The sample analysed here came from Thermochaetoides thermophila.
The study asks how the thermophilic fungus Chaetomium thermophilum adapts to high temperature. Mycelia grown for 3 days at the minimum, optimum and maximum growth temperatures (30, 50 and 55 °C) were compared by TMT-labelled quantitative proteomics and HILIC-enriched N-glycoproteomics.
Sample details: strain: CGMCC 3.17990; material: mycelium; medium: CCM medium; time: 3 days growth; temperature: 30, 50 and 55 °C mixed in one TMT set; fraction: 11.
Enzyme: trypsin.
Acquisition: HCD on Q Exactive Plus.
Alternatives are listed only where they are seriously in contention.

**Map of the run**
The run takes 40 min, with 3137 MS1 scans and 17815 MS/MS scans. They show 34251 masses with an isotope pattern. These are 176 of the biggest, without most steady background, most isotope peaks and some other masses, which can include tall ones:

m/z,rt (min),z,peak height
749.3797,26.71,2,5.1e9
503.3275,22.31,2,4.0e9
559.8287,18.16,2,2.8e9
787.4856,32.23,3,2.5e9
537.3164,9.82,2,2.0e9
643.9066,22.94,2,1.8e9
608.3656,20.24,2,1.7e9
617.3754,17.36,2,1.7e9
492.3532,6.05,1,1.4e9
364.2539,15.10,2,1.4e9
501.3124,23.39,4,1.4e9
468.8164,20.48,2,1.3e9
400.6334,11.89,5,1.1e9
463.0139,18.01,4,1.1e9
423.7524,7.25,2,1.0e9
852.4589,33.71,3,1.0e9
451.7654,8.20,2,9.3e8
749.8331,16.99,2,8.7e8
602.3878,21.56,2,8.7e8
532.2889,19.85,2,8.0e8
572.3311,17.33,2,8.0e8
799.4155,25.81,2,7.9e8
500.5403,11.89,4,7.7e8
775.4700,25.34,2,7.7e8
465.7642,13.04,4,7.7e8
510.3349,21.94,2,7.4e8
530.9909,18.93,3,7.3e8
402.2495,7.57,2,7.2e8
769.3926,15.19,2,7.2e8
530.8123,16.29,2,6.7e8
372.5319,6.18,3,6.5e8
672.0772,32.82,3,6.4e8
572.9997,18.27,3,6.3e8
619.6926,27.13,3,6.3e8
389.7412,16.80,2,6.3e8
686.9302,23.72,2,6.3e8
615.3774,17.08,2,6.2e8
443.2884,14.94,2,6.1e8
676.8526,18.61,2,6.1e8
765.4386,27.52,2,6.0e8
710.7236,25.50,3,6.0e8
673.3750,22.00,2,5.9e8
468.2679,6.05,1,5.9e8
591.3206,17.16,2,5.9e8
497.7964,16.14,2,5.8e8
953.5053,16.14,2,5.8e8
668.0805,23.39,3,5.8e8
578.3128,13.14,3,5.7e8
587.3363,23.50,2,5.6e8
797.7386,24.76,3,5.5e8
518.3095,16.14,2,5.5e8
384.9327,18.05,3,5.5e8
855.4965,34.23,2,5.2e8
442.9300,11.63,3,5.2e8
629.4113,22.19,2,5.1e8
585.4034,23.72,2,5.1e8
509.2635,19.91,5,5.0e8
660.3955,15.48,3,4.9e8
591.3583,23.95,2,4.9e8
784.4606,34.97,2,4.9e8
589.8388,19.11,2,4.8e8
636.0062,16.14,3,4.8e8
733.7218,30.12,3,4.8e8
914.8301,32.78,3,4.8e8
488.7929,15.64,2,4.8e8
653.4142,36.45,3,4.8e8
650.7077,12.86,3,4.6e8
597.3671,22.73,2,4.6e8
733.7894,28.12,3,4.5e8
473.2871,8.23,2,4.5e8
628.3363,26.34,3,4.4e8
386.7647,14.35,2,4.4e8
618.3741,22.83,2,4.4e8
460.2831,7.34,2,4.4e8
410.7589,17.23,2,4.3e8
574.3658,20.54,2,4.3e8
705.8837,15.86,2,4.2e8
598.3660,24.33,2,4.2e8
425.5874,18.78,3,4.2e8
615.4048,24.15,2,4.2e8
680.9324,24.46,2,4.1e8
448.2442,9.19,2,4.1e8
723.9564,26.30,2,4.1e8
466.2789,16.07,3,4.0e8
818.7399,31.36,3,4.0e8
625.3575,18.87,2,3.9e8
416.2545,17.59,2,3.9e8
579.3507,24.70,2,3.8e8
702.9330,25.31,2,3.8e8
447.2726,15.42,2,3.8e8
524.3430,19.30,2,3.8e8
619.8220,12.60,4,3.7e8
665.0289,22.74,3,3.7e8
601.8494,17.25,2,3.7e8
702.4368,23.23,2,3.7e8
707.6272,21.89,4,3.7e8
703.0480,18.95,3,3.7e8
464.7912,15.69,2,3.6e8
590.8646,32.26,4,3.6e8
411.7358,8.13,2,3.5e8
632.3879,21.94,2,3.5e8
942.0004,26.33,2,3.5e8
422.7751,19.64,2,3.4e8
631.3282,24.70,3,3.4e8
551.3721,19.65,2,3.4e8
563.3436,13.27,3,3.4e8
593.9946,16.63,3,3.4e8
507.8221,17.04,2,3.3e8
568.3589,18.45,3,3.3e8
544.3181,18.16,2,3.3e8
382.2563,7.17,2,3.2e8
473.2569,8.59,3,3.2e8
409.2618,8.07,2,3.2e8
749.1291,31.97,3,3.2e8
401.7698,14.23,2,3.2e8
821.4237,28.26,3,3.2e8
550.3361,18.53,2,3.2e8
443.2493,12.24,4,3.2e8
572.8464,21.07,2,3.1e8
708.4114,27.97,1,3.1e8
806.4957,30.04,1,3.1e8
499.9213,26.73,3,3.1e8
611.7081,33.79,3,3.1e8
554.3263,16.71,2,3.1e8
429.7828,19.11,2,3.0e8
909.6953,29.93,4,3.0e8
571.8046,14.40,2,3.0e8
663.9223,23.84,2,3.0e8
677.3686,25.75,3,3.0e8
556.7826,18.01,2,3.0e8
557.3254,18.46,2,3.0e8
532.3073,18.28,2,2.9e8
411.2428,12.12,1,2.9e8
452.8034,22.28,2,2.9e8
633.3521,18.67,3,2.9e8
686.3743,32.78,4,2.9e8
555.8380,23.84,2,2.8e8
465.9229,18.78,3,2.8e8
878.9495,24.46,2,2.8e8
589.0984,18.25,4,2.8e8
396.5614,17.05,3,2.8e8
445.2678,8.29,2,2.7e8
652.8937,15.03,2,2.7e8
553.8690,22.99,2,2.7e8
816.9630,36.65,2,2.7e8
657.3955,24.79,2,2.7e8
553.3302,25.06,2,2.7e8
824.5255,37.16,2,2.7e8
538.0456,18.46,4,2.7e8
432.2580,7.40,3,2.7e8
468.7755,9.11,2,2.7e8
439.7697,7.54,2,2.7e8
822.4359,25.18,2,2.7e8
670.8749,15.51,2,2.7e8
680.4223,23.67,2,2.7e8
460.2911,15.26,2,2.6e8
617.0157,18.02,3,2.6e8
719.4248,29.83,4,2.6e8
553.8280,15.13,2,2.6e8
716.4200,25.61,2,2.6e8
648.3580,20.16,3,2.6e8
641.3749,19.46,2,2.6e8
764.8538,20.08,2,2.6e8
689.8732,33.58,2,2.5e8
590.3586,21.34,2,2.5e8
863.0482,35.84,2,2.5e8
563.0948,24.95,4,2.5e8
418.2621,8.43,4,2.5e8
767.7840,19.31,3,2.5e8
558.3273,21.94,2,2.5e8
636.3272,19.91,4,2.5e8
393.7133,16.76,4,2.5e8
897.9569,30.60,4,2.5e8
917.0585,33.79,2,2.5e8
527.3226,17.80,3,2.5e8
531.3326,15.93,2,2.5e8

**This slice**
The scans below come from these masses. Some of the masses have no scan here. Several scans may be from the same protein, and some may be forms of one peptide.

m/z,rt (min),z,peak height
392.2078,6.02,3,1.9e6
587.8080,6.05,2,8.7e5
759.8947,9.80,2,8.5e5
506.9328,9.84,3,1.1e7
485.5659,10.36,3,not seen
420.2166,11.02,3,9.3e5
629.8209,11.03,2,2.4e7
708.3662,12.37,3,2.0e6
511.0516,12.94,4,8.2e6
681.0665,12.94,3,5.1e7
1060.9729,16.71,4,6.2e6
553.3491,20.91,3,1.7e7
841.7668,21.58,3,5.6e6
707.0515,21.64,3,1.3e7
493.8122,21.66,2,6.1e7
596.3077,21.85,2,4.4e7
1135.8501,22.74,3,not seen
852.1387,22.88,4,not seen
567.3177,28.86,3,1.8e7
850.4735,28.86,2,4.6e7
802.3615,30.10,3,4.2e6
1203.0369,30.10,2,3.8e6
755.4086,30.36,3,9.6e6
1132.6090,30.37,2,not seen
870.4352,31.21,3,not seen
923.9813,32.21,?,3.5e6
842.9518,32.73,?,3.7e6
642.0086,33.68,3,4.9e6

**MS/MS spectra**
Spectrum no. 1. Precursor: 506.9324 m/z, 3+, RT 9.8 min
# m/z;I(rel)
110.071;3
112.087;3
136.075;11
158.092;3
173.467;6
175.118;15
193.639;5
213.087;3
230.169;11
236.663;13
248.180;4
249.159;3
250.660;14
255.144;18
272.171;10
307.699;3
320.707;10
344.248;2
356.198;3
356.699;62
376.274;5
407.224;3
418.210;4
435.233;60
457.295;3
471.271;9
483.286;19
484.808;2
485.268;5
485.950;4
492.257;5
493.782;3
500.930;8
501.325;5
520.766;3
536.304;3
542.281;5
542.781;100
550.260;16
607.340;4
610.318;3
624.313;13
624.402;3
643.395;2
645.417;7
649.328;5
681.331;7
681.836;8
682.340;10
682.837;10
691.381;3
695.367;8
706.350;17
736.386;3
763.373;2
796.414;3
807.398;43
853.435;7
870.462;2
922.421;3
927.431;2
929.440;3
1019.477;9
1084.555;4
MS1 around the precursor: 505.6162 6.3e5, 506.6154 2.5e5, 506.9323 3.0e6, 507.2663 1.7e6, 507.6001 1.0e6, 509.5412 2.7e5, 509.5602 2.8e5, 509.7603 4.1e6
Peak annotations:
* 542.781 = b8²⁺
* 356.699 = b4²⁺
* 435.233 = y3
* 807.398 = y7
* 483.286 = b2-NH3
* 255.144 = y2-NH3
* 706.350 = y6
* 550.260 = y4
* 175.118 = y1
* 250.660 = b2²⁺
* 624.313 = b9²⁺
* 136.075 = imm. Y
* 230.169 = tag ion
* 272.171 = y2
* 1019.477 = y9
* 695.367 = b4-NH3
* 500.930 = parent-H2O³⁺
* 853.435 = b6-NH3
* 485.268 = b7²⁺
* 649.328 = y5
* 193.639 = b1²⁺
* 1084.555 = b8
* 418.210 = y3-NH3
* 112.087 = imm. R-NH3
* 922.421 = y8
* 213.087 = PD internal
* 407.224 = b5²⁺
* 796.414 = b5-NH3
* 158.092 = y1-NH3
* 870.462 = b6
Sequence: [TMT6plex]-RNPDTGVDYPR
Confidence: firm
Not ruled out: nothing close

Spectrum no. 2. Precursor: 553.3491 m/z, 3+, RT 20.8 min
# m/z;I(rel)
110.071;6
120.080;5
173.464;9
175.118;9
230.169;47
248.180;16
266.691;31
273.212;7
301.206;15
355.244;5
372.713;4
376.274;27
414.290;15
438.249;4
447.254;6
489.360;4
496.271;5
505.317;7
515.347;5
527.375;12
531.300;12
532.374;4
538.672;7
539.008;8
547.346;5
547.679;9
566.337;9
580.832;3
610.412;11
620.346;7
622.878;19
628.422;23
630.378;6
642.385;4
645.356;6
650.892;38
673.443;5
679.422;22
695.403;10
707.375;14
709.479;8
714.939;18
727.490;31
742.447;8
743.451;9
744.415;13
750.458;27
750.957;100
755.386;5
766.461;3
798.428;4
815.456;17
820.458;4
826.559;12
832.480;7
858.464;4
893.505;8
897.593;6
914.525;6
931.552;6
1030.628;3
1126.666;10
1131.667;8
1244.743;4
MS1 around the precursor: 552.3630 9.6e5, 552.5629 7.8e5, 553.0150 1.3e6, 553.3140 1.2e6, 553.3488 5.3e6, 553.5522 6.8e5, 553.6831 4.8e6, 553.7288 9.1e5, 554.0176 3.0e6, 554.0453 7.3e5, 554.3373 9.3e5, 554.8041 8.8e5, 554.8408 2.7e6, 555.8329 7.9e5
Peak annotations:
* 230.169 = tag ion
* 266.691 = y2²⁺
* 727.490 = b5
* 376.274 = y1
* 628.422 = b4
* 679.422 = y10²⁺
* 622.878 = y9²⁺
* 815.456 = y5-NH3
* 301.206 = b1
* 414.290 = b2
* 744.415 = y4-NH3
* 527.375 = b3
* 826.559 = b6
* 610.412 = b4-H2O
* 1126.666 = b9
* 566.337 = y8²⁺
* 547.679 = parent-NH3³⁺
* 709.479 = b5-H2O
* 1131.667 = y8
* 273.212 = a1
* 832.480 = y5
* 630.378 = y3-NH3
* 897.593 = b7
* 914.525 = y6-NH3
* 931.552 = y6
* 515.347 = y2-NH3
* 547.346 = parent-H2O³⁺
* 532.374 = y2
* 372.713 = y4-NH3²⁺
* 1244.743 = y9
* 1030.628 = y7
Sequence: [TMT6plex]-AILTVVANDRK[TMT6plex]
Confidence: firm
Not ruled out: nothing close

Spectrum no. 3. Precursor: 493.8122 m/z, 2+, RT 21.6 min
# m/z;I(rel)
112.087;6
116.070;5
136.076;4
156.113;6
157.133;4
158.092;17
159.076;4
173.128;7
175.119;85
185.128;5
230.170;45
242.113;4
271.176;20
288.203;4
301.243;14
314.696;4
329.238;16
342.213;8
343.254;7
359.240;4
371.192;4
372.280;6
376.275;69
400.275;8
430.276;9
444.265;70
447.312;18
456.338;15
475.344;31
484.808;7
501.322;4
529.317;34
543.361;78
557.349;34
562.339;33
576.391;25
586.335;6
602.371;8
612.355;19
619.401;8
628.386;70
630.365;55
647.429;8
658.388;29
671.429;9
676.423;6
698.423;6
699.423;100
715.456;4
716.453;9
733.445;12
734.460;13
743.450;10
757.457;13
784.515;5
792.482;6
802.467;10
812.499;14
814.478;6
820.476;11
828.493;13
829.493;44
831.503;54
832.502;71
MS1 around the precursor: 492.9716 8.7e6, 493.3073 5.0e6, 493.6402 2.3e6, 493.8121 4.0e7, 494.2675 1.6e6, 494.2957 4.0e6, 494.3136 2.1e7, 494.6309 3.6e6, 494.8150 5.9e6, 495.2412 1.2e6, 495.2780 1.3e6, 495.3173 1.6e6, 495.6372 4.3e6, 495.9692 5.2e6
Peak annotations:
* 699.423 = b5
* 175.119 = y1
* 543.361 = y5
* 444.265 = b2
* 628.386 = b4
* 230.170 = tag ion
* 557.349 = b3
* 658.388 = y6
* 271.176 = y2-NH3
* 158.092 = y1-NH3
* 329.238 = b1
* 301.243 = a1
* 812.499 = b6
* 671.429 = a5
* 430.276 = y4
* 342.213 = y3-NH3
* 484.808 = parent-H2O²⁺
* 112.087 = imm. R-NH3
* 784.515 = a6
* 185.128 = IA internal
* 288.203 = y2
* 157.133 = IA-CO internal
* 359.240 = y3
* 371.192 = DIAA internal
Sequence: [TMT6plex]-VDIAALR
Confidence: tentative
Not ruled out: [TMT6plex]-VDIAAIR [tentative]
Probable second peptide in the scan: [TMT6plex]-GLETISATVK[TMT6plex], 3+, precursor 492.97. Ions: y1 376.275, b2 400.275, y2 475.344, b3 529.317, y3 576.391, b4 630.365, y4 647.429, y5 734.460, b5 743.450

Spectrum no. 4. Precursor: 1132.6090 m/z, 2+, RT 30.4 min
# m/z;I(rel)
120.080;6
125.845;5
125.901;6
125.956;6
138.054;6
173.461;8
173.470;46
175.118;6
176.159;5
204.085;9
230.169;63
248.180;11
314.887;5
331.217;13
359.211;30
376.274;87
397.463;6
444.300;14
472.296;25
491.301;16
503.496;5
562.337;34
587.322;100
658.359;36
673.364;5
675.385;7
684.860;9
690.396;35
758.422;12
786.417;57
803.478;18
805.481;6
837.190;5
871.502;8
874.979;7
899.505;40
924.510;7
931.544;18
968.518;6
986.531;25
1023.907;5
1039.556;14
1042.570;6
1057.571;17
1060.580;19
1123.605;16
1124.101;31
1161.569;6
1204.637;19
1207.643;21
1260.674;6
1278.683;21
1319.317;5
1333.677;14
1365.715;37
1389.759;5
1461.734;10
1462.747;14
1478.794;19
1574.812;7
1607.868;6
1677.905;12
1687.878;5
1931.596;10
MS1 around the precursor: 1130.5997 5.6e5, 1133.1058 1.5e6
Peak annotations:
* 587.322 = b3
* 376.274 = y1
* 230.169 = tag ion
* 786.417 = b5
* 899.505 = b6
* 1365.715 = y10
* 658.359 = b4
* 690.396 = y4
* 562.337 = y3
* 1124.101 = parent-NH3²⁺
* 359.211 = b1
* 472.296 = b2
* 986.531 = b7
* 1278.683 = y9
* 1207.643 = y8
* 1204.637 = b9
* 1060.580 = y7
* 1478.794 = y11
* 931.544 = y6
* 803.478 = y5
* 1057.571 = b8
* 491.301 = y2
* 1123.605 = parent-H2O²⁺
* 444.300 = a2
* 1039.556 = b8-H2O
* 1462.747 = b11 M+1
* 1333.677 = b10
* 331.217 = a1
* 758.422 = a5
* 1677.905 = y13
* 1461.734 = b11
* 871.502 = a6
* 1574.812 = b12
* 968.518 = b7-H2O
* 1042.570 = y7-H2O
* 120.080 = imm. F
* 1260.674 = y9-H2O
* 673.364 = y4-NH3
Sequence: [TMT6plex]-EIDAQLSAFEQIQADK[TMT6plex]
Confidence: firm
Not ruled out: nothing close

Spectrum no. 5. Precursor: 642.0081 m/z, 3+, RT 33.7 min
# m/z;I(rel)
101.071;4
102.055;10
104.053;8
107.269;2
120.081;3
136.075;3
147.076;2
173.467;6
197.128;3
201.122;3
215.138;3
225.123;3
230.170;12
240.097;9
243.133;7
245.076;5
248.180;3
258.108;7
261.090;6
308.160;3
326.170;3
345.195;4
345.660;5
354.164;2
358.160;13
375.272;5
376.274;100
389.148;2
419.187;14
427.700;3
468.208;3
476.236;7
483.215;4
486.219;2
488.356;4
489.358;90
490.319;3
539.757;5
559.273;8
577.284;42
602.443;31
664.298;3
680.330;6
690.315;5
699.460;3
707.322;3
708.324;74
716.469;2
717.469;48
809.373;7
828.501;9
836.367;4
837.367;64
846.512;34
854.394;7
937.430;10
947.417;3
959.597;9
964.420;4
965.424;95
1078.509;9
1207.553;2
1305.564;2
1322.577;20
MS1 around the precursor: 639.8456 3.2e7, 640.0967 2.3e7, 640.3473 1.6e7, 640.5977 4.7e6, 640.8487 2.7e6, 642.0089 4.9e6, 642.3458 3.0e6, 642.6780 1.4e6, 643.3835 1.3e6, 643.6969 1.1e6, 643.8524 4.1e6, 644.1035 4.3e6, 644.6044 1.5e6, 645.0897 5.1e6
Peak annotations:
* 376.274 = y1
* 965.424 = b6
* 489.358 = y2
* 708.324 = b4
* 837.367 = b5
* 717.469 = y4
* 577.284 = b3
* 846.512 = y5
* 602.443 = y3
* 1322.577 = b9
* 358.160 = LED internal
* 230.170 = tag ion
* 937.430 = a6
* 102.055 = imm. E
* 1078.509 = b7
* 240.097 = EQ-H2O internal
* 828.501 = y5-H2O
* 959.597 = y6
* 104.053 = imm. M
* 559.273 = b3-H2O
* 258.108 = EQ internal
* 476.236 = b2
* 809.373 = a5
* 243.133 = LE internal
* 680.330 = a4
* 261.090 = ME internal
* 690.315 = b4-H2O
* 245.076 = ED internal
* 101.071 = imm. Q
* 345.195 = b1
* 947.417 = b6-H2O
* 215.138 = LE-CO internal
* 699.460 = y4-H2O
* 225.123 = LE-H2O internal
* 1207.553 = b8
* 486.219 = QLED internal
* 389.148 = MEQ internal
Sequence: [TMT6plex]-DMTMEQLEDLIK[TMT6plex]
Confidence: firm
Not ruled out: nothing close

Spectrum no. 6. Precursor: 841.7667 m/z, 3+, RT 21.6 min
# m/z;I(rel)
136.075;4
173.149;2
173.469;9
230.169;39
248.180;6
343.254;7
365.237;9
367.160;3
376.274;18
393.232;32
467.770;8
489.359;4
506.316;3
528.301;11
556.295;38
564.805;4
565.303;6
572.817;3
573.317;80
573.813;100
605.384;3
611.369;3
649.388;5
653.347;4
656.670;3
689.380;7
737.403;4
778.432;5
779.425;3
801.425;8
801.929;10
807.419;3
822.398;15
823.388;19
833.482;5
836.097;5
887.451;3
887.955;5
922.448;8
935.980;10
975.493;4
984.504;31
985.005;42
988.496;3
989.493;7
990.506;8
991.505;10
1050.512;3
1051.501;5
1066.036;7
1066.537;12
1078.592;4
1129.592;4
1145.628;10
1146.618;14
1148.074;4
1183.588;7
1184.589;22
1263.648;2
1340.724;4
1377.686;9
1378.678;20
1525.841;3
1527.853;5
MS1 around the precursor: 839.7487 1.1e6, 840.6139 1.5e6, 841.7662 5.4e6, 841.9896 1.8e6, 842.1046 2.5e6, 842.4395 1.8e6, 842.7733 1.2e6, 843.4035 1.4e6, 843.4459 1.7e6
Peak annotations:
* 573.813 = y7²⁺ M+1
* 573.317 = y7²⁺
* 985.005 = y15²⁺ M+1
* 230.169 = tag ion
* 556.295 = b2
* 393.232 = b1
* 984.504 = y15²⁺
* 1378.678 = b10
* 376.274 = y1
* 1066.537 = y16²⁺ M+1
* 528.301 = a2
* 935.980 = y14²⁺
* 801.929 = y11²⁺ M+1
* 1145.628 = y7
* 365.237 = a1
* 467.770 = y5²⁺
* 801.425 = y11²⁺
* 922.448 = b6
* 1066.036 = y16²⁺
* 649.388 = y3
* 778.432 = y4
* 887.955 = y13²⁺ M+1
* 1051.501 = b7
* 836.097 = parent-NH3³⁺
* 136.075 = imm. Y
* 975.493 = y15-H2O²⁺
* 564.805 = y7-NH3²⁺
* 653.347 = b3
* 489.359 = y2
* 807.419 = b5
* 887.451 = y13²⁺
* 367.160 = PPGN[Deamidated] internal
* 779.425 = a5
* 656.670 = y15³⁺
* 1263.648 = b9
Sequence: [TMT6plex]-YYPPGN[Deamidated]ELVDPNREC[Carbamidomethyl]IK[TMT6plex]
Confidence: good
Not ruled out: nothing close

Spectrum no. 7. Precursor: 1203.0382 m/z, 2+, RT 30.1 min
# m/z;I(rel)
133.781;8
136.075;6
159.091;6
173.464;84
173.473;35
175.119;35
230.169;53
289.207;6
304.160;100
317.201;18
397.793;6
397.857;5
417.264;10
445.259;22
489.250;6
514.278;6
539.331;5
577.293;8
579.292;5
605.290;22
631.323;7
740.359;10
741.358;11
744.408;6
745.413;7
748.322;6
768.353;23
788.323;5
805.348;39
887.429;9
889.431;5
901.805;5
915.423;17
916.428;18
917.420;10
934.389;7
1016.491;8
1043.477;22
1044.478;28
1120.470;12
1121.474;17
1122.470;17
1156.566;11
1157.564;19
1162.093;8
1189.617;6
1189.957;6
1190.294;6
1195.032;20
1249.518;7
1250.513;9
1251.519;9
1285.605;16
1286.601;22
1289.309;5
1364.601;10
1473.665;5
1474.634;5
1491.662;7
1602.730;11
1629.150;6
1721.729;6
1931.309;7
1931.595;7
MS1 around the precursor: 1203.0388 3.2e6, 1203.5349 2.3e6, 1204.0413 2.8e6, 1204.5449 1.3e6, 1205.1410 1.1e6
Peak annotations:
* 304.160 = y2
* 230.169 = tag ion
* 805.348 = y7
* 175.119 = y1
* 1044.478 = b6 M+1
* 768.353 = b4
* 605.290 = b3
* 445.259 = b2
* 1043.477 = b6
* 1286.601 = b8 M+1
* 317.201 = b1
* 916.428 = b5 M+1
* 915.423 = b5
* 1285.605 = b8
* 1120.470 = y9
* 1156.566 = b7
* 740.359 = a4
* 417.264 = a2
* 1251.519 = y10 M+2
* 1250.513 = y10 M+1
* 887.429 = a5
* 577.293 = a3
* 934.389 = y8
* 1249.518 = y10
* 748.322 = y6
* 136.075 = imm. Y
* 289.207 = a1
* 159.091 = imm. W
* 788.323 = y7-NH3
Sequence: [TMT6plex]-SQC[Carbamidomethyl]YFQLEWEGPTMDER
Confidence: firm
Not ruled out: nothing close

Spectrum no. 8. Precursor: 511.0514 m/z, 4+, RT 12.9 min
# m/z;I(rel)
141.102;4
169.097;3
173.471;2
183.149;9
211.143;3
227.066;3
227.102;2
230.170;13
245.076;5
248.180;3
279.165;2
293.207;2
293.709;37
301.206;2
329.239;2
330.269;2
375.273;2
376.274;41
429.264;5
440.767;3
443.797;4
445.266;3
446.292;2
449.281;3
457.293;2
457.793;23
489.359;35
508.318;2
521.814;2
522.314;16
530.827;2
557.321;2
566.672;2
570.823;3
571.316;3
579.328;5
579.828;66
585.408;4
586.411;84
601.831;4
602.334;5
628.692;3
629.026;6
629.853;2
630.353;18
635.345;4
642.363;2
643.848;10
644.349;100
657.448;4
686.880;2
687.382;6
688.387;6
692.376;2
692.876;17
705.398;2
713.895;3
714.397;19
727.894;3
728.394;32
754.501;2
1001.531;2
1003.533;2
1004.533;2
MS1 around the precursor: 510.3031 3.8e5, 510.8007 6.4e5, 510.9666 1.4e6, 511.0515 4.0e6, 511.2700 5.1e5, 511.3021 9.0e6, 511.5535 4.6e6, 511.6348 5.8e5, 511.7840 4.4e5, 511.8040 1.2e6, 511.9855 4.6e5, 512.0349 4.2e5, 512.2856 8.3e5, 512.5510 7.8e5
Peak annotations:
* 644.349 = b7²⁺
* 586.411 = y3
* 579.828 = b6²⁺
* 376.274 = y1
* 293.709 = y3²⁺
* 489.359 = y2
* 728.394 = b9²⁺
* 457.793 = b4²⁺
* 692.876 = b8²⁺
* 522.314 = b5²⁺
* 230.170 = tag ion
* 183.149 = PL-CO internal
* 429.264 = b2
* 602.334 = K[TMT6plex]ED internal
* 245.076 = ED internal
* 657.448 = y4
* 635.345 = b7-H2O²⁺
* 141.102 = PA-CO internal
* 449.281 = b4-NH3²⁺
* 169.097 = PA internal
* 211.143 = PL internal
* 227.066 = ED-H2O internal
* 571.316 = b6-NH3²⁺
* 570.823 = b6-H2O²⁺
* 754.501 = y5
* 301.206 = b1
* 227.102 = EP internal
* 557.321 = b3
Sequence: [TMT6plex]-AQQK[TMT6plex]EDEPAPLK[TMT6plex]
Confidence: firm
Not ruled out: nothing close

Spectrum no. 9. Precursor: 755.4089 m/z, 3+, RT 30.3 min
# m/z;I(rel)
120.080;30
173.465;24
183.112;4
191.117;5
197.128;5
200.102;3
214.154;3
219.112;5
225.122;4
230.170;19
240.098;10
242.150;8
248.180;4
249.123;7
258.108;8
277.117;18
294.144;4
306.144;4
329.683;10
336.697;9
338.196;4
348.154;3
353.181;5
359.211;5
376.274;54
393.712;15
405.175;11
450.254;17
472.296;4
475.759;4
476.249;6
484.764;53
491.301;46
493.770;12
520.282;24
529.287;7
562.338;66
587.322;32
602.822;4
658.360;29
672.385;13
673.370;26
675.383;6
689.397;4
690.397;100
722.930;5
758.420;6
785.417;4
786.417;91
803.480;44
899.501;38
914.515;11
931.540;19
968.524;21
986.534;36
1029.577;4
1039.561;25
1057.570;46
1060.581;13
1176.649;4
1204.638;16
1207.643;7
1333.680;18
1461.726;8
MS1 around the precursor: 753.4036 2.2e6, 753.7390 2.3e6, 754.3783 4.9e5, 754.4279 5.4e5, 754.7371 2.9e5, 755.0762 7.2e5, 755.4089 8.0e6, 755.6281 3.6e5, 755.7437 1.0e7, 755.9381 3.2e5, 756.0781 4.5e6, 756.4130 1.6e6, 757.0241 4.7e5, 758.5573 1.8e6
Same neutral mass as scan 4, in a different charge state and at about the same time. Shared peaks include scan 4's y1, y2, y3, y4, y5, y6, y7 and y8.
Peak annotations:
* 690.397 = y4
* 786.417 = b5
* 562.338 = y3
* 376.274 = y1
* 491.301 = y2
* 1057.570 = b8
* 803.480 = y5
* 899.501 = b6
* 986.534 = b7
* 587.322 = b3
* 120.080 = imm. F
* 658.360 = b4
* 673.370 = y4-NH3
* 1039.561 = b8-H2O
* 968.524 = b7-H2O
* 931.540 = y6
* 230.170 = tag ion
* 1333.680 = b10
* 277.117 = FE internal
* 1204.638 = b9
* 1060.581 = y7
* 672.385 = y4-H2O
* 914.515 = y6-NH3
* 405.175 = FEQ internal
* 240.098 = EQ-H2O internal
* 336.697 = y4-H2O²⁺
* 258.108 = EQ internal
* 242.150 = QL internal
* 1461.726 = b11
* 1207.643 = y8
* 249.123 = FE-CO internal
* 758.420 = a5
* 191.117 = AF-CO internal
* 219.112 = AF internal
* 359.211 = b1
* 1176.649 = a9
* 472.296 = b2
* 306.144 = SAF internal
* 1029.577 = a8
* 214.154 = QL-CO internal
* 200.102 = AQ internal
* 348.154 = AFE internal
Sequence: [TMT6plex]-EIDAQLSAFEQIQADK[TMT6plex]
Confidence: firm
Not ruled out: nothing close

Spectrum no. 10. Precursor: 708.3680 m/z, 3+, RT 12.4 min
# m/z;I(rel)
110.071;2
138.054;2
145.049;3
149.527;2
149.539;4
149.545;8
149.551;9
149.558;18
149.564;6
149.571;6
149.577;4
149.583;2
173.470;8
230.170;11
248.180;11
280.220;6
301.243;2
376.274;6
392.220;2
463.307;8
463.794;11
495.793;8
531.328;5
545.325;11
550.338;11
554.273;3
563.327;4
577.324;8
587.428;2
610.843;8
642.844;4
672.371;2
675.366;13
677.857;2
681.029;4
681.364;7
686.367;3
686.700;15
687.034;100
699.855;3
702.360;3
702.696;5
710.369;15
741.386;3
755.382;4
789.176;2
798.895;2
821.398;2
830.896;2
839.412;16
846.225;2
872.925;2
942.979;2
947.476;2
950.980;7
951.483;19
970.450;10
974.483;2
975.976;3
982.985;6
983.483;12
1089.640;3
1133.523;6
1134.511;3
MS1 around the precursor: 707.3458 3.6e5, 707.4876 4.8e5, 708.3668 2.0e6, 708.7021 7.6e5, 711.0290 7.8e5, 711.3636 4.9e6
Peak annotations:
* 687.034 = parent-CH4SO³⁺
* 839.412 = y5
* 710.369 = y4
* 550.338 = y3
* 230.170 = tag ion
* 970.450 = y6
* 577.324 = b6²⁺
* 463.307 = y2
* 495.793 = b5²⁺
* 1133.523 = y7
* 376.274 = y1
* 702.696 = parent-NH3³⁺
* 642.844 = b7²⁺
* 702.360 = parent-H2O³⁺
* 1089.640 = b6-CH4SO
* 830.896 = b10²⁺
* 821.398 = y5-H2O
* 587.428 = b1
Sequence: [TMT6plex]-K[TMT6plex]M[Oxidation]GAQYMEC[Carbamidomethyl]SSK[TMT6plex]
Confidence: firm
Not ruled out: nothing close

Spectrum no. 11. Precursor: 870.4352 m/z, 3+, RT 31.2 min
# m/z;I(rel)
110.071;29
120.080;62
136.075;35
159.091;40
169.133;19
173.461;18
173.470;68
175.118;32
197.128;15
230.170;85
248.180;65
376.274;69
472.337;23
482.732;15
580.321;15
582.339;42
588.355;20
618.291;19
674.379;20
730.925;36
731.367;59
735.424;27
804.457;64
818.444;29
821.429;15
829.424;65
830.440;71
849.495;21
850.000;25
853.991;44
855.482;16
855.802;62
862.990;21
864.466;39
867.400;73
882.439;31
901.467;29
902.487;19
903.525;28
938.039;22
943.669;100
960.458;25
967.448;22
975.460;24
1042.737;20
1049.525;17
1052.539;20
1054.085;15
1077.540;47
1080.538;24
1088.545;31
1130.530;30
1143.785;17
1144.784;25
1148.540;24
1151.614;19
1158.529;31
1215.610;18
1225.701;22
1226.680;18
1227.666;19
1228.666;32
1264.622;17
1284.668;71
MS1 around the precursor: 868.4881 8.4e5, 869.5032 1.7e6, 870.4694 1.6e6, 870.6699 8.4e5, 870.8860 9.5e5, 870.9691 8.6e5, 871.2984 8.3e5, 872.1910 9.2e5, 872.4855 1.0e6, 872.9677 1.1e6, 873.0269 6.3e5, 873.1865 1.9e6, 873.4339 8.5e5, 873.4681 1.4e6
Peak annotations:
* 230.170 = tag ion
* 376.274 = y1
* 829.424 = b6
* 120.080 = imm. F
* 731.367 = y10²⁺
* 136.075 = imm. Y
* 882.439 = y5
* 1130.530 = b9-H2O
* 818.444 = y5-CH4SO
* 960.458 = b7
* 975.460 = y15-NH3²⁺
* 1148.540 = b9
* 588.355 = y3-CH4SO
* 1052.539 = y7
* 1151.614 = y8-CH4SO
* 1215.610 = y8
Sequence: [TMT6plex]-AVNEEGMSTFVYGITEEM[Oxidation]K[TMT6plex]
Confidence: good
Not ruled out: nothing close

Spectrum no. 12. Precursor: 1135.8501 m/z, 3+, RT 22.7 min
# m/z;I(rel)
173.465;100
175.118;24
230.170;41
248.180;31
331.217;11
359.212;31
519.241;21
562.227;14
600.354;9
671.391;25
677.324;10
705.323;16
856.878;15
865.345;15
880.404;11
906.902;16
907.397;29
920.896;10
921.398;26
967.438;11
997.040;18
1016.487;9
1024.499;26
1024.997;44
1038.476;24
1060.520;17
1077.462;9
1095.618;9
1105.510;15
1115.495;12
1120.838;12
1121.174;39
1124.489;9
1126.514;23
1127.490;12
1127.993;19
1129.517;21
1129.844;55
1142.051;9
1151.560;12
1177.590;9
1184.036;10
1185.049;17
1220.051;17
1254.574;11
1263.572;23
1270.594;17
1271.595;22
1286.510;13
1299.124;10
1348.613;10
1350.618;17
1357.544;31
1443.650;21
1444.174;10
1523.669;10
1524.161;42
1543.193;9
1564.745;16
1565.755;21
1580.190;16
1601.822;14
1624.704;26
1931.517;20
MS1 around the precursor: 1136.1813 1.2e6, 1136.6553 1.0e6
Peak annotations:
* 1129.844 = parent-NH3³⁺
* 1024.997 = y18²⁺ M+1
* 1524.161 = y26²⁺ M+1
* 230.170 = tag ion
* 359.212 = b1
* 1357.544 = b9
* 921.398 = b13²⁺ M+1
* 1024.499 = y18²⁺
* 175.118 = y1
* 1038.476 = y9
* 1565.755 = y14 M+1
* 1129.517 = parent-H2O³⁺
* 519.241 = b2
* 1443.650 = y25²⁺
* 1127.993 = b17²⁺ M+1
* 1270.594 = y23²⁺
* 1350.618 = y24²⁺
* 705.323 = b3
* 1564.745 = y14
* 865.345 = b4
* 1286.510 = b8
* 1151.560 = y10
* 1127.490 = b17²⁺
* 331.217 = a1
* 967.438 = y8
* 880.404 = y7
* 920.896 = b13²⁺
* 1523.669 = y26²⁺
* 677.324 = y12²⁺
* 1184.036 = b18²⁺
Sequence: [TMT6plex]-EC[Carbamidomethyl]WC[Carbamidomethyl]GNSYAPTREPNTTLASVANC[Carbamidomethyl]NFR via the M+1 peak
Confidence: fair
Not ruled out: [TMT6plex]-EC[Carbamidomethyl]WC[Carbamidomethyl]GNSYAPTREPN[Deamidated]TTLASVANC[Carbamidomethyl]NFR [speculative]

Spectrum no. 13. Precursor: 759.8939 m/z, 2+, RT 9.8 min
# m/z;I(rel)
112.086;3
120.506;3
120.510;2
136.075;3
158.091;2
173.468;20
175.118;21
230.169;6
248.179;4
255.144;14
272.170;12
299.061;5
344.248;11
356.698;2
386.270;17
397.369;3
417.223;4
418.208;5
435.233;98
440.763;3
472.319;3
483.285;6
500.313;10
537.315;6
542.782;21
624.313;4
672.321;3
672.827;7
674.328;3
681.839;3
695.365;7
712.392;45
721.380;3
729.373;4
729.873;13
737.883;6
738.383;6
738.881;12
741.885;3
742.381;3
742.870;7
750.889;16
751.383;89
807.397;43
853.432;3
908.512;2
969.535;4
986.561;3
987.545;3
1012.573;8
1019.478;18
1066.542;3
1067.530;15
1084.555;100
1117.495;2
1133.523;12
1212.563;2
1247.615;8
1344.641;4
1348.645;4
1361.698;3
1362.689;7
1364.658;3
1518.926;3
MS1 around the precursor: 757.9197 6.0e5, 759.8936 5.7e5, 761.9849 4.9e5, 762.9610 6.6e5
Same neutral mass as scan 1, at another charge and at about the same time. The peaks in common include that scan's b8, b8²⁺, b9²⁺, y1, y2, y3, y7 and y9.
Peak annotations:
* 1084.555 = b8
* 435.233 = y3
* 751.383 = parent-NH3²⁺
* 712.392 = b4
* 807.397 = y7
* 175.118 = y1
* 542.782 = b8²⁺
* 1019.478 = y9
* 386.270 = b1
* 750.889 = parent-H2O²⁺
* 1067.530 = b8-NH3
* 255.144 = y2-NH3
* 1133.523 = y10
* 272.170 = y2
* 500.313 = b2
* 1247.615 = b9
* 695.365 = b4-NH3
* 483.285 = b2-NH3
* 230.169 = tag ion
* 418.208 = y3-NH3
* 624.313 = b9²⁺
* 417.223 = y3-H2O
* 969.535 = b7
* 472.319 = a2
* 136.075 = imm. Y
* 853.432 = b6-NH3
* 1066.542 = b8-H2O
* 112.086 = imm. R-NH3
* 158.091 = y1-NH3
Sequence: [TMT6plex]-RNPDTGVDYPR
Confidence: firm
Not ruled out: nothing close

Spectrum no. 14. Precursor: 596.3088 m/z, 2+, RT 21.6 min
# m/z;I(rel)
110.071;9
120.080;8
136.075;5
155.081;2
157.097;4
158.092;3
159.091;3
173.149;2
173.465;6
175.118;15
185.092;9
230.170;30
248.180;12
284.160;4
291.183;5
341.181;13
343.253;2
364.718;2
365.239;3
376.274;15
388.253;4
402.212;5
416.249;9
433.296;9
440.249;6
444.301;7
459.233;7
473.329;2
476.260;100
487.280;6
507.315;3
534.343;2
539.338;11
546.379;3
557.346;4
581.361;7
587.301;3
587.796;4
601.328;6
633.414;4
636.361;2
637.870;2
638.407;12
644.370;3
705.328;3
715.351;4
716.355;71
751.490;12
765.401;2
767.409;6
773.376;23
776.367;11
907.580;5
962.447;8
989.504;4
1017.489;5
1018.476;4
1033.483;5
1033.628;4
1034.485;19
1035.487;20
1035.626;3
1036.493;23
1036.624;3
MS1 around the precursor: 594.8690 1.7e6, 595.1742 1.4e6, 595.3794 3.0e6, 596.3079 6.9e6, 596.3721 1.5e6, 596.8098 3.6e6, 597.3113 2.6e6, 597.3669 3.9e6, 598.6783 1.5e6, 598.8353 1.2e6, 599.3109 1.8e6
Peak annotations:
* 476.260 = y4
* 716.355 = b4
* 230.170 = tag ion
* 773.376 = b5
* 175.118 = y1
* 776.367 = y7
* 416.249 = b1
* 120.080 = imm. F
* 459.233 = y4-NH3
* 601.328 = b3
* 487.280 = b2
* 1017.489 = b7
* 402.212 = y3-NH3
* 388.253 = a1
* 587.796 = parent-NH3²⁺
* 989.504 = a7
* 159.091 = imm. W
* 587.301 = parent-H2O²⁺
* 705.328 = y6
* 158.092 = y1-NH3
* 155.081 = GP internal
Sequence: [TMT6plex]-WANDGPFR
Confidence: firm
Not ruled out: nothing close

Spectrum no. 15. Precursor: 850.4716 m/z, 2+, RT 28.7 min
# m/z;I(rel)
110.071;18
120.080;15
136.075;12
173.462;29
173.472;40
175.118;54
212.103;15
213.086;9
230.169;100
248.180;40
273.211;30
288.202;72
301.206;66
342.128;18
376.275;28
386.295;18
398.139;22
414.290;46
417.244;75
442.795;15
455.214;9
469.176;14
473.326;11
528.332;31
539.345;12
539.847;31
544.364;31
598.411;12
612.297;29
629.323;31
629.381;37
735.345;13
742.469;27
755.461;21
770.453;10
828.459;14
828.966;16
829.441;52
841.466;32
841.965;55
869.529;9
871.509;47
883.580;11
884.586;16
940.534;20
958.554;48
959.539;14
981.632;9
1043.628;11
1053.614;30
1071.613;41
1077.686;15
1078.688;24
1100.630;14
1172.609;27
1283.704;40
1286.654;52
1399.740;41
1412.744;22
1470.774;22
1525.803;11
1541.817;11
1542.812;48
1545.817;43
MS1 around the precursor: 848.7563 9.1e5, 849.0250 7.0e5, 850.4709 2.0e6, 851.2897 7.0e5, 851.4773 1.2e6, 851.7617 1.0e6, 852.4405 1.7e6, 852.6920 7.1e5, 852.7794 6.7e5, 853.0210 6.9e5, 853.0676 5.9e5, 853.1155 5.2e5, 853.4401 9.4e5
Peak annotations:
* 230.169 = tag ion
* 417.244 = y3
* 288.202 = y2
* 301.206 = b1
* 841.965 = parent-NH3²⁺
* 175.118 = y1
* 829.441 = y7
* 1286.654 = y11
* 871.509 = b6
* 414.290 = b2
* 1399.740 = y12
* 1071.613 = b8
* 1283.704 = b10
* 629.381 = b4
* 841.466 = parent-H2O²⁺
* 629.323 = y5
* 528.332 = b3
* 273.211 = a1
* 1053.614 = b8-H2O
* 612.297 = y5-NH3
* 742.469 = b5
* 1172.609 = y10
* 1412.744 = b11
* 940.534 = b7-H2O
* 342.128 = PDE internal
* 386.295 = a2
* 1043.628 = a8
* 213.086 = PD internal
* 455.214 = LPDE internal
Sequence: [TMT6plex]-AINTLESLPDELR
Confidence: firm
Not ruled out: nothing close

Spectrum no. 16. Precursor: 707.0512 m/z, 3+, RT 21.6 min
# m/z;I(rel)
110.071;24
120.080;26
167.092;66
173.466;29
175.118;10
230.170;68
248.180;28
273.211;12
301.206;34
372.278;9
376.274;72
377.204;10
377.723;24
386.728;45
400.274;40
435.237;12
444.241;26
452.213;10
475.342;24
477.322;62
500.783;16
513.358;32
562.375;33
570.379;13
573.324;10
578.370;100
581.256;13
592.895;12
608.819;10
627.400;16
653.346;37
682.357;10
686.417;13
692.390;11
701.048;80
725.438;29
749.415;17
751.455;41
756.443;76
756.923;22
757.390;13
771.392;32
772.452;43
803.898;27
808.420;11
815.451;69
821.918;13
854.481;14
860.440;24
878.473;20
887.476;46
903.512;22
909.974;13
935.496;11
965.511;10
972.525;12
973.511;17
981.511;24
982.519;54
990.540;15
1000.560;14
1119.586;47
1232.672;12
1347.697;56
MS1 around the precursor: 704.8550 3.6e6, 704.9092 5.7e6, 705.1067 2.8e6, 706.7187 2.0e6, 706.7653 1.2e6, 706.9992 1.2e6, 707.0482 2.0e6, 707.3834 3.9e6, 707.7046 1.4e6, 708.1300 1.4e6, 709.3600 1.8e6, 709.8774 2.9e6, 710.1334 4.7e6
Peak annotations:
* 578.370 = y3
* 701.048 = parent-H2O³⁺
* 756.443 = b6
* 376.274 = y1
* 230.170 = tag ion
* 477.322 = y2
* 1347.697 = b11
* 1119.586 = b9
* 887.476 = y5
* 386.728 = y4²⁺
* 772.452 = y4
* 400.274 = b2
* 301.206 = b1
* 513.358 = b3
* 771.392 = b12²⁺
* 803.898 = y12²⁺
* 120.080 = imm. F
* 444.241 = y5²⁺
* 110.071 = imm. H
* 860.440 = y13²⁺
* 377.723 = y4-H2O²⁺
* 903.512 = b7
* 500.783 = y6²⁺
* 627.400 = b5
* 990.540 = b8
* 1000.560 = y6
* 570.379 = b4
* 909.974 = y14²⁺
* 821.918 = b13²⁺
* 435.237 = y5-H2O²⁺
* 972.525 = b8-H2O
* 273.211 = a1
* 1232.672 = b10
* 682.357 = y9²⁺
* 608.819 = y8²⁺
* 372.278 = a2
Sequence: [TMT6plex]-AVIGGEFSEIDH[Carbamidomethyl]TTK[TMT6plex]
Confidence: good
Not ruled out: nothing close

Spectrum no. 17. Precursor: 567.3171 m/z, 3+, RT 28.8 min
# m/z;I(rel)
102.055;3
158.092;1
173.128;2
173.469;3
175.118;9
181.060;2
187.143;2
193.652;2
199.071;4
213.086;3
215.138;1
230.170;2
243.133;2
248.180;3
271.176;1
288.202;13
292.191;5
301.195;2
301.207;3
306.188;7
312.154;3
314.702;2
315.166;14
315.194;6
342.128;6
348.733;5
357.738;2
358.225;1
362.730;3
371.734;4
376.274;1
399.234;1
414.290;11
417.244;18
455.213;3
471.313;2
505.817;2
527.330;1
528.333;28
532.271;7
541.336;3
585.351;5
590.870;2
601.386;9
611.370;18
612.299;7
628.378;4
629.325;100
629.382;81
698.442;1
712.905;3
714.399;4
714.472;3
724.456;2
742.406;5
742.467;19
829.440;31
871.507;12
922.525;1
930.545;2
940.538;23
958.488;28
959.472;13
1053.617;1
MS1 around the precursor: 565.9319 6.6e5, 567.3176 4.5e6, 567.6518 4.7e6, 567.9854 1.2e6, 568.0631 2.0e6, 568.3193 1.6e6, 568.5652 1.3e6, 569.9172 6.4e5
Same neutral mass as scan 15, in a different charge state and at about the same time. Recurring here: scan 15's b4, b5, b6, y1, y2, y3, y5 and y7.
Peak annotations:
* 629.325 = y5
* 629.382 = b4
* 829.440 = y7
* 528.333 = b3
* 958.488 = y8
* 742.467 = b5
* 611.370 = b4-H2O
* 417.244 = y3
* 315.166 = y5²⁺
* 288.202 = y2
* 871.507 = b6
* 414.290 = b2
* 175.118 = y1
* 601.386 = a4
* 532.271 = y4
* 612.299 = y5-NH3
* 342.128 = PDE internal
* 742.406 = y6
* 714.472 = a5
* 301.207 = b1
* 455.213 = LPDE internal
* 102.055 = imm. E
* 213.086 = PD internal
* 724.456 = b5-H2O
* 230.170 = tag ion
* 243.133 = LE internal
* 187.143 = TL-CO internal
* 158.092 = y1-NH3
* 215.138 = TL internal
* 399.234 = y3-H2O
* 271.176 = y2-NH3
* 1053.617 = b8-H2O
Sequence: [TMT6plex]-AINTLESLPDELR
Confidence: firm
Not ruled out: nothing close

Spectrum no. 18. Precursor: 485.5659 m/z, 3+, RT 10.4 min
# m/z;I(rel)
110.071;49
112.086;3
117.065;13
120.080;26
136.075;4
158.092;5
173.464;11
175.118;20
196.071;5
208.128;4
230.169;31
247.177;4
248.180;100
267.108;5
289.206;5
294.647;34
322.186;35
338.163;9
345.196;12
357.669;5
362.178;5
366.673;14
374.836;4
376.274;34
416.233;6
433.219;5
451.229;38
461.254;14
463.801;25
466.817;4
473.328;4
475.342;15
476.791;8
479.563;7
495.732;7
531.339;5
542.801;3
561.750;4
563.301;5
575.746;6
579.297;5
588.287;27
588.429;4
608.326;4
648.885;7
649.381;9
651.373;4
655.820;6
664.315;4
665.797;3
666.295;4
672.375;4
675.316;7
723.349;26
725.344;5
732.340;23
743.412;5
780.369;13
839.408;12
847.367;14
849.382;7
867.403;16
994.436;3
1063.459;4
Peak annotations: no assignments
Sequence: none found

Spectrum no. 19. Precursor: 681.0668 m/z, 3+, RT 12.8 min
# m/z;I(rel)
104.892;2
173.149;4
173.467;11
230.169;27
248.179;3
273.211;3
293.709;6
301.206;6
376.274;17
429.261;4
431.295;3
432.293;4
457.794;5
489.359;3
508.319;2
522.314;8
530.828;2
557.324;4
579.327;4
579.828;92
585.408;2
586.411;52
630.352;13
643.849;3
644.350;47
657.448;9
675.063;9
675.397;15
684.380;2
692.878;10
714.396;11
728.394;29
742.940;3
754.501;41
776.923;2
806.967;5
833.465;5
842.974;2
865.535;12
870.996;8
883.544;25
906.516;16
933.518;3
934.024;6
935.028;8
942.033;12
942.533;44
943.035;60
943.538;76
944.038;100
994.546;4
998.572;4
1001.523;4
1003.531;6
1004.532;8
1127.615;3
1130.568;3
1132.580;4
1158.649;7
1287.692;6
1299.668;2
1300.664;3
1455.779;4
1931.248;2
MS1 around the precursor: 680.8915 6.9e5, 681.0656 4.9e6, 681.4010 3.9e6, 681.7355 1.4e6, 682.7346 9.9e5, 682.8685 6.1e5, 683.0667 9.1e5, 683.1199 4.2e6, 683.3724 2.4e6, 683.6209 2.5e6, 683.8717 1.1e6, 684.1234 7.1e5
The same neutral mass as scan 8, in a different charge state and at about the same time. Shared peaks include that scan's b8²⁺, b9²⁺, y1, y2, y3, y3²⁺, y4 and y5.
Peak annotations:
* 579.828 = b6²⁺
* 586.411 = y3
* 644.350 = b7²⁺
* 754.501 = y5
* 728.394 = b9²⁺
* 230.169 = tag ion
* 883.544 = y6
* 376.274 = y1
* 675.397 = parent-NH3³⁺
* 865.535 = y6-H2O
* 692.878 = b8²⁺
* 675.063 = parent-H2O³⁺
* 657.448 = y4
* 870.996 = y11²⁺
* 522.314 = b5²⁺
* 1158.649 = b6
* 301.206 = b1
* 293.709 = y3²⁺
* 1287.692 = b7
* 833.465 = b11²⁺
* 457.794 = b4²⁺
* 806.967 = y10²⁺
* 998.572 = y7
* 557.324 = b3
* 1455.779 = b9
* 429.261 = b2
* 1127.615 = y8
* 742.940 = y9²⁺
* 273.211 = a1
* 489.359 = y2
* 776.923 = b10²⁺
Sequence: [TMT6plex]-AQQK[TMT6plex]EDEPAPLK[TMT6plex]
Confidence: firm
Not ruled out: nothing close

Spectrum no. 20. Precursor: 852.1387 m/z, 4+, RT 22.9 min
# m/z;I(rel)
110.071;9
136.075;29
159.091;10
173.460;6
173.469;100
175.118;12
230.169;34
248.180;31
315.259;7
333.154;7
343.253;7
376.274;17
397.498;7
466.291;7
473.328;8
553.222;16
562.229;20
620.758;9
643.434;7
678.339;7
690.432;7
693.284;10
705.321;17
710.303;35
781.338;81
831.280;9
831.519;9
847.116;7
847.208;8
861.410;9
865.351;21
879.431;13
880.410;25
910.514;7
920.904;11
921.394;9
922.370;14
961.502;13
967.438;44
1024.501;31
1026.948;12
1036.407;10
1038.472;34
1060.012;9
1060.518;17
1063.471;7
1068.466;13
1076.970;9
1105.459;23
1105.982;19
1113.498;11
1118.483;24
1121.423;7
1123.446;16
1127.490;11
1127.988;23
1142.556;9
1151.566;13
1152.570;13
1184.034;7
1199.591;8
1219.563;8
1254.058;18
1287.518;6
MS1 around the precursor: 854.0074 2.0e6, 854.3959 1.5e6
Peak annotations:
* 781.338 = y6
* 967.438 = y8
* 710.303 = y5
* 1038.472 = y9
* 230.169 = tag ion
* 1024.501 = y18²⁺
* 136.075 = imm. Y
* 880.410 = y7
* 1118.483 = b17-H2O²⁺
* 1127.988 = b17²⁺ M+1
* 865.351 = b4
* 1254.058 = b20-H2O²⁺
* 705.321 = b3
* 1060.518 = y19²⁺ M+1
* 1123.446 = b7
* 922.370 = b5
* 1152.570 = y10 M+1
* 1068.466 = b16-NH3²⁺
* 1151.566 = y10
* 175.118 = y1
* 920.904 = b13²⁺
* 1127.490 = b17²⁺
* 159.091 = imm. W
* 1036.407 = b6
* 1076.970 = b16²⁺
* 1060.012 = y19²⁺
* 1219.563 = b19²⁺
* 1184.034 = b18²⁺
Sequence: [TMT6plex]-EC[Carbamidomethyl]WC[Carbamidomethyl]GNSYAPTREPNTTLASVANC[Carbamidomethyl]NFR via the M+1 peak
Confidence: firm
Not ruled out: nothing close

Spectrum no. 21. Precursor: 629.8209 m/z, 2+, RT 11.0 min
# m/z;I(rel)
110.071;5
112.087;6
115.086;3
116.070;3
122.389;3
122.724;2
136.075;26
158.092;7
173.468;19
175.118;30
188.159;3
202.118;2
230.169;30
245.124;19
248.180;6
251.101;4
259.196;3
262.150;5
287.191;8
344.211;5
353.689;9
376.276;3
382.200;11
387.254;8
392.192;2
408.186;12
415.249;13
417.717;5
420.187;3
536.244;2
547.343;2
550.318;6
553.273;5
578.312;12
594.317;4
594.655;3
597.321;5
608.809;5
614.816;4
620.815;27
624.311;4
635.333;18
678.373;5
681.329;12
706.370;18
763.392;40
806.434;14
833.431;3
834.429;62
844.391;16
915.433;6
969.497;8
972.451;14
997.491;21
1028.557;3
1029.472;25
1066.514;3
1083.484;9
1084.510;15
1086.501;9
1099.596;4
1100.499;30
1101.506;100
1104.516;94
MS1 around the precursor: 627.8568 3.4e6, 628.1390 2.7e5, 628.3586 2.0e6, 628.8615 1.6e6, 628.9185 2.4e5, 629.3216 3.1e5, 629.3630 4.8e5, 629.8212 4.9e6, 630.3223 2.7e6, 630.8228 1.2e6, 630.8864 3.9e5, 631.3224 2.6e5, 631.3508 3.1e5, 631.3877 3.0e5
Peak annotations:
* 834.429 = b8
* 763.392 = b7
* 175.118 = y1
* 230.169 = tag ion
* 620.815 = parent-H2O²⁺
* 136.075 = imm. Y
* 997.491 = b9
* 245.124 = y2-NH3
* 635.333 = b5
* 706.370 = b6
* 844.391 = y8
* 806.434 = a8
* 972.451 = y10
* 415.249 = b3
* 578.312 = b4
* 408.186 = y3-NH3
* 681.329 = y7
* 969.497 = a9
* 387.254 = a3
* 287.191 = b1
* 158.092 = y1-NH3
* 550.318 = a4
* 112.087 = imm. R-NH3
* 915.433 = y9
* 344.211 = b2
* 678.373 = a6
* 553.273 = y5
* 262.150 = y2
* 624.311 = y6
* 251.101 = YS internal
* 1066.514 = b10-H2O
* 259.196 = a1
* 536.244 = y5-NH3
Sequence: [TMT6plex]-GGAYGAGAYSR
Confidence: firm
Not ruled out: nothing close

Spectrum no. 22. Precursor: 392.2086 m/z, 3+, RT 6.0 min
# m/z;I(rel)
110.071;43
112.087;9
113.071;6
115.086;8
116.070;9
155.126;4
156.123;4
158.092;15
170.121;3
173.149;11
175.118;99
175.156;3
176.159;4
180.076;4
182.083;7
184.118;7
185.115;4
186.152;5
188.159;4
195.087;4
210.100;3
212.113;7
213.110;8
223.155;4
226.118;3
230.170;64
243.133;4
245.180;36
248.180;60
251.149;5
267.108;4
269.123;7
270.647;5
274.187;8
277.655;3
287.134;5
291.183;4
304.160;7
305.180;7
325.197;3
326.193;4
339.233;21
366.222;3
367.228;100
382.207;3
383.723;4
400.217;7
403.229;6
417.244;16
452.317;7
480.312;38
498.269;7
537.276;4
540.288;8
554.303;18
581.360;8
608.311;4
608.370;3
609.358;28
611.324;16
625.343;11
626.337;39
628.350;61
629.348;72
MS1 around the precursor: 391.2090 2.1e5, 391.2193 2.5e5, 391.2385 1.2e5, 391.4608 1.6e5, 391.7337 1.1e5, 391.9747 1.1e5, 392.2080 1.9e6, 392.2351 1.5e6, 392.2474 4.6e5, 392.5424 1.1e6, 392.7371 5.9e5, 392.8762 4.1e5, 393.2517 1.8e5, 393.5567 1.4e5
Peak annotations:
* 367.228 = b1
* 175.118 = y1
* 230.170 = tag ion
* 110.071 = imm. H
* 339.233 = a1
* 158.092 = y1-NH3
* 112.087 = imm. R-NH3
* 540.288 = y4
* 274.187 = y2
* 184.118 = b1²⁺
* 498.269 = b2
* 403.229 = y3
* 270.647 = y4²⁺
Sequence: [TMT6plex]-HMHHEVR
Confidence: firm
Not ruled out: nothing close

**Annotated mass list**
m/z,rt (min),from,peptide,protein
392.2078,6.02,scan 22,[TMT6plex]-HMHHEVR,"Presequence protease, mitochondrial (G0SGG8)"
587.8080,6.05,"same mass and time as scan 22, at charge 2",[TMT6plex]-HMHHEVR,"Presequence protease, mitochondrial (G0SGG8)"
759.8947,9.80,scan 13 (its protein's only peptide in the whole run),[TMT6plex]-RNPDTGVDYPR,Xylanolytic transcriptional activator regulatory domain-containing protein (G0S5T0) (rests on one peptide)
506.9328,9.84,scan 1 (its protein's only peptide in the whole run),[TMT6plex]-RNPDTGVDYPR,Xylanolytic transcriptional activator regulatory domain-containing protein (G0S5T0) (rests on one peptide)
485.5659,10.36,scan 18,unknown,-
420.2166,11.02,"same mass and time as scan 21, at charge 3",[TMT6plex]-GGAYGAGAYSR,"Presequence protease, mitochondrial (G0SGG8)"
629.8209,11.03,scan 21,[TMT6plex]-GGAYGAGAYSR,"Presequence protease, mitochondrial (G0SGG8)"
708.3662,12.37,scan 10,[TMT6plex]-K[TMT6plex]M[Oxidation]GAQYMEC[Carbamidomethyl]SSK[TMT6plex],Uncharacterized protein (G0RYE8)
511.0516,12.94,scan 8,[TMT6plex]-AQQK[TMT6plex]EDEPAPLK[TMT6plex],Putative actin binding protein (G0SER2)
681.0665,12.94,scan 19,[TMT6plex]-AQQK[TMT6plex]EDEPAPLK[TMT6plex],Putative actin binding protein (G0SER2)
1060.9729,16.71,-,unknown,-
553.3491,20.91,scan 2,[TMT6plex]-AILTVVANDRK[TMT6plex],Uncharacterized protein (G0RYE8)
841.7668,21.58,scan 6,[TMT6plex]-YYPPGN[Deamidated]ELVDPNREC[Carbamidomethyl]IK[TMT6plex],WSC domain-containing protein (G0S7P0)
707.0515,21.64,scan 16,[TMT6plex]-AVIGGEFSEIDH[Carbamidomethyl]TTK[TMT6plex],WSC domain-containing protein (G0S7P0)
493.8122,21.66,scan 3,[TMT6plex]-VDIAALR (I or L uncertain),Putative actin binding protein (G0SER2)
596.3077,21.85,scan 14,[TMT6plex]-WANDGPFR,WSC domain-containing protein (G0S7P0)
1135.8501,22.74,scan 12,[TMT6plex]-EC[Carbamidomethyl]WC[Carbamidomethyl]GNSYAPTREPNTTLASVANC[Carbamidomethyl]NFR via the M+1 peak (modification uncertain),WSC domain-containing protein (G0S7P0)
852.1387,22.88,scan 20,[TMT6plex]-EC[Carbamidomethyl]WC[Carbamidomethyl]GNSYAPTREPNTTLASVANC[Carbamidomethyl]NFR via the M+1 peak,WSC domain-containing protein (G0S7P0)
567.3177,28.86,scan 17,[TMT6plex]-AINTLESLPDELR,"Presequence protease, mitochondrial (G0SGG8)"
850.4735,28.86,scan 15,[TMT6plex]-AINTLESLPDELR,"Presequence protease, mitochondrial (G0SGG8)"
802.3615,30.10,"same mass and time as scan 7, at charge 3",[TMT6plex]-SQC[Carbamidomethyl]YFQLEWEGPTMDER,Peptidyl-prolyl cis-trans isomerase (G0SBZ8)
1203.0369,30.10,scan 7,[TMT6plex]-SQC[Carbamidomethyl]YFQLEWEGPTMDER,Peptidyl-prolyl cis-trans isomerase (G0SBZ8)
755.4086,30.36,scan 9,[TMT6plex]-EIDAQLSAFEQIQADK[TMT6plex],"Presequence protease, mitochondrial (G0SGG8)"
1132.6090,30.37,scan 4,[TMT6plex]-EIDAQLSAFEQIQADK[TMT6plex],"Presequence protease, mitochondrial (G0SGG8)"
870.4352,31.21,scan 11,[TMT6plex]-AVNEEGMSTFVYGITEEM[Oxidation]K[TMT6plex],"Presequence protease, mitochondrial (G0SGG8)"
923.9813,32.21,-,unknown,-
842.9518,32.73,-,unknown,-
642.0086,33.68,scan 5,[TMT6plex]-DMTMEQLEDLIK[TMT6plex],"Presequence protease, mitochondrial (G0SGG8)"

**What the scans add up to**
- Scans 2 and 10: 2 peptides of Uncharacterized protein (CTHT_0006440, G0RYE8, Chaetomium thermophilum). These scans cover residues 218-229 and 241-251 of its 291 residues.
- Scans 3, 8 and 19: 2 peptides of Putative actin binding protein (CTHT_0059400, G0SER2, Chaetomium thermophilum). These scans cover residues 272-278 and 309-320 of its 789 residues.
- Scans 4, 5, 9, 11, 15, 17, 21 and 22: 6 peptides of Presequence protease, mitochondrial (CTHT_0066280, G0SGG8, Chaetomium thermophilum). These scans cover residues 265-280, 590-602, 619-630, 858-864, 867-877 and 933-951 of its 1011 residues.
- Scans 6, 12, 14, 16 and 20: 4 peptides of WSC domain-containing protein (CTHT_0037010, G0S7P0, Chaetomium thermophilum). These scans cover residues 93-107, 165-181, 248-255 and 291-317 of its 350 residues.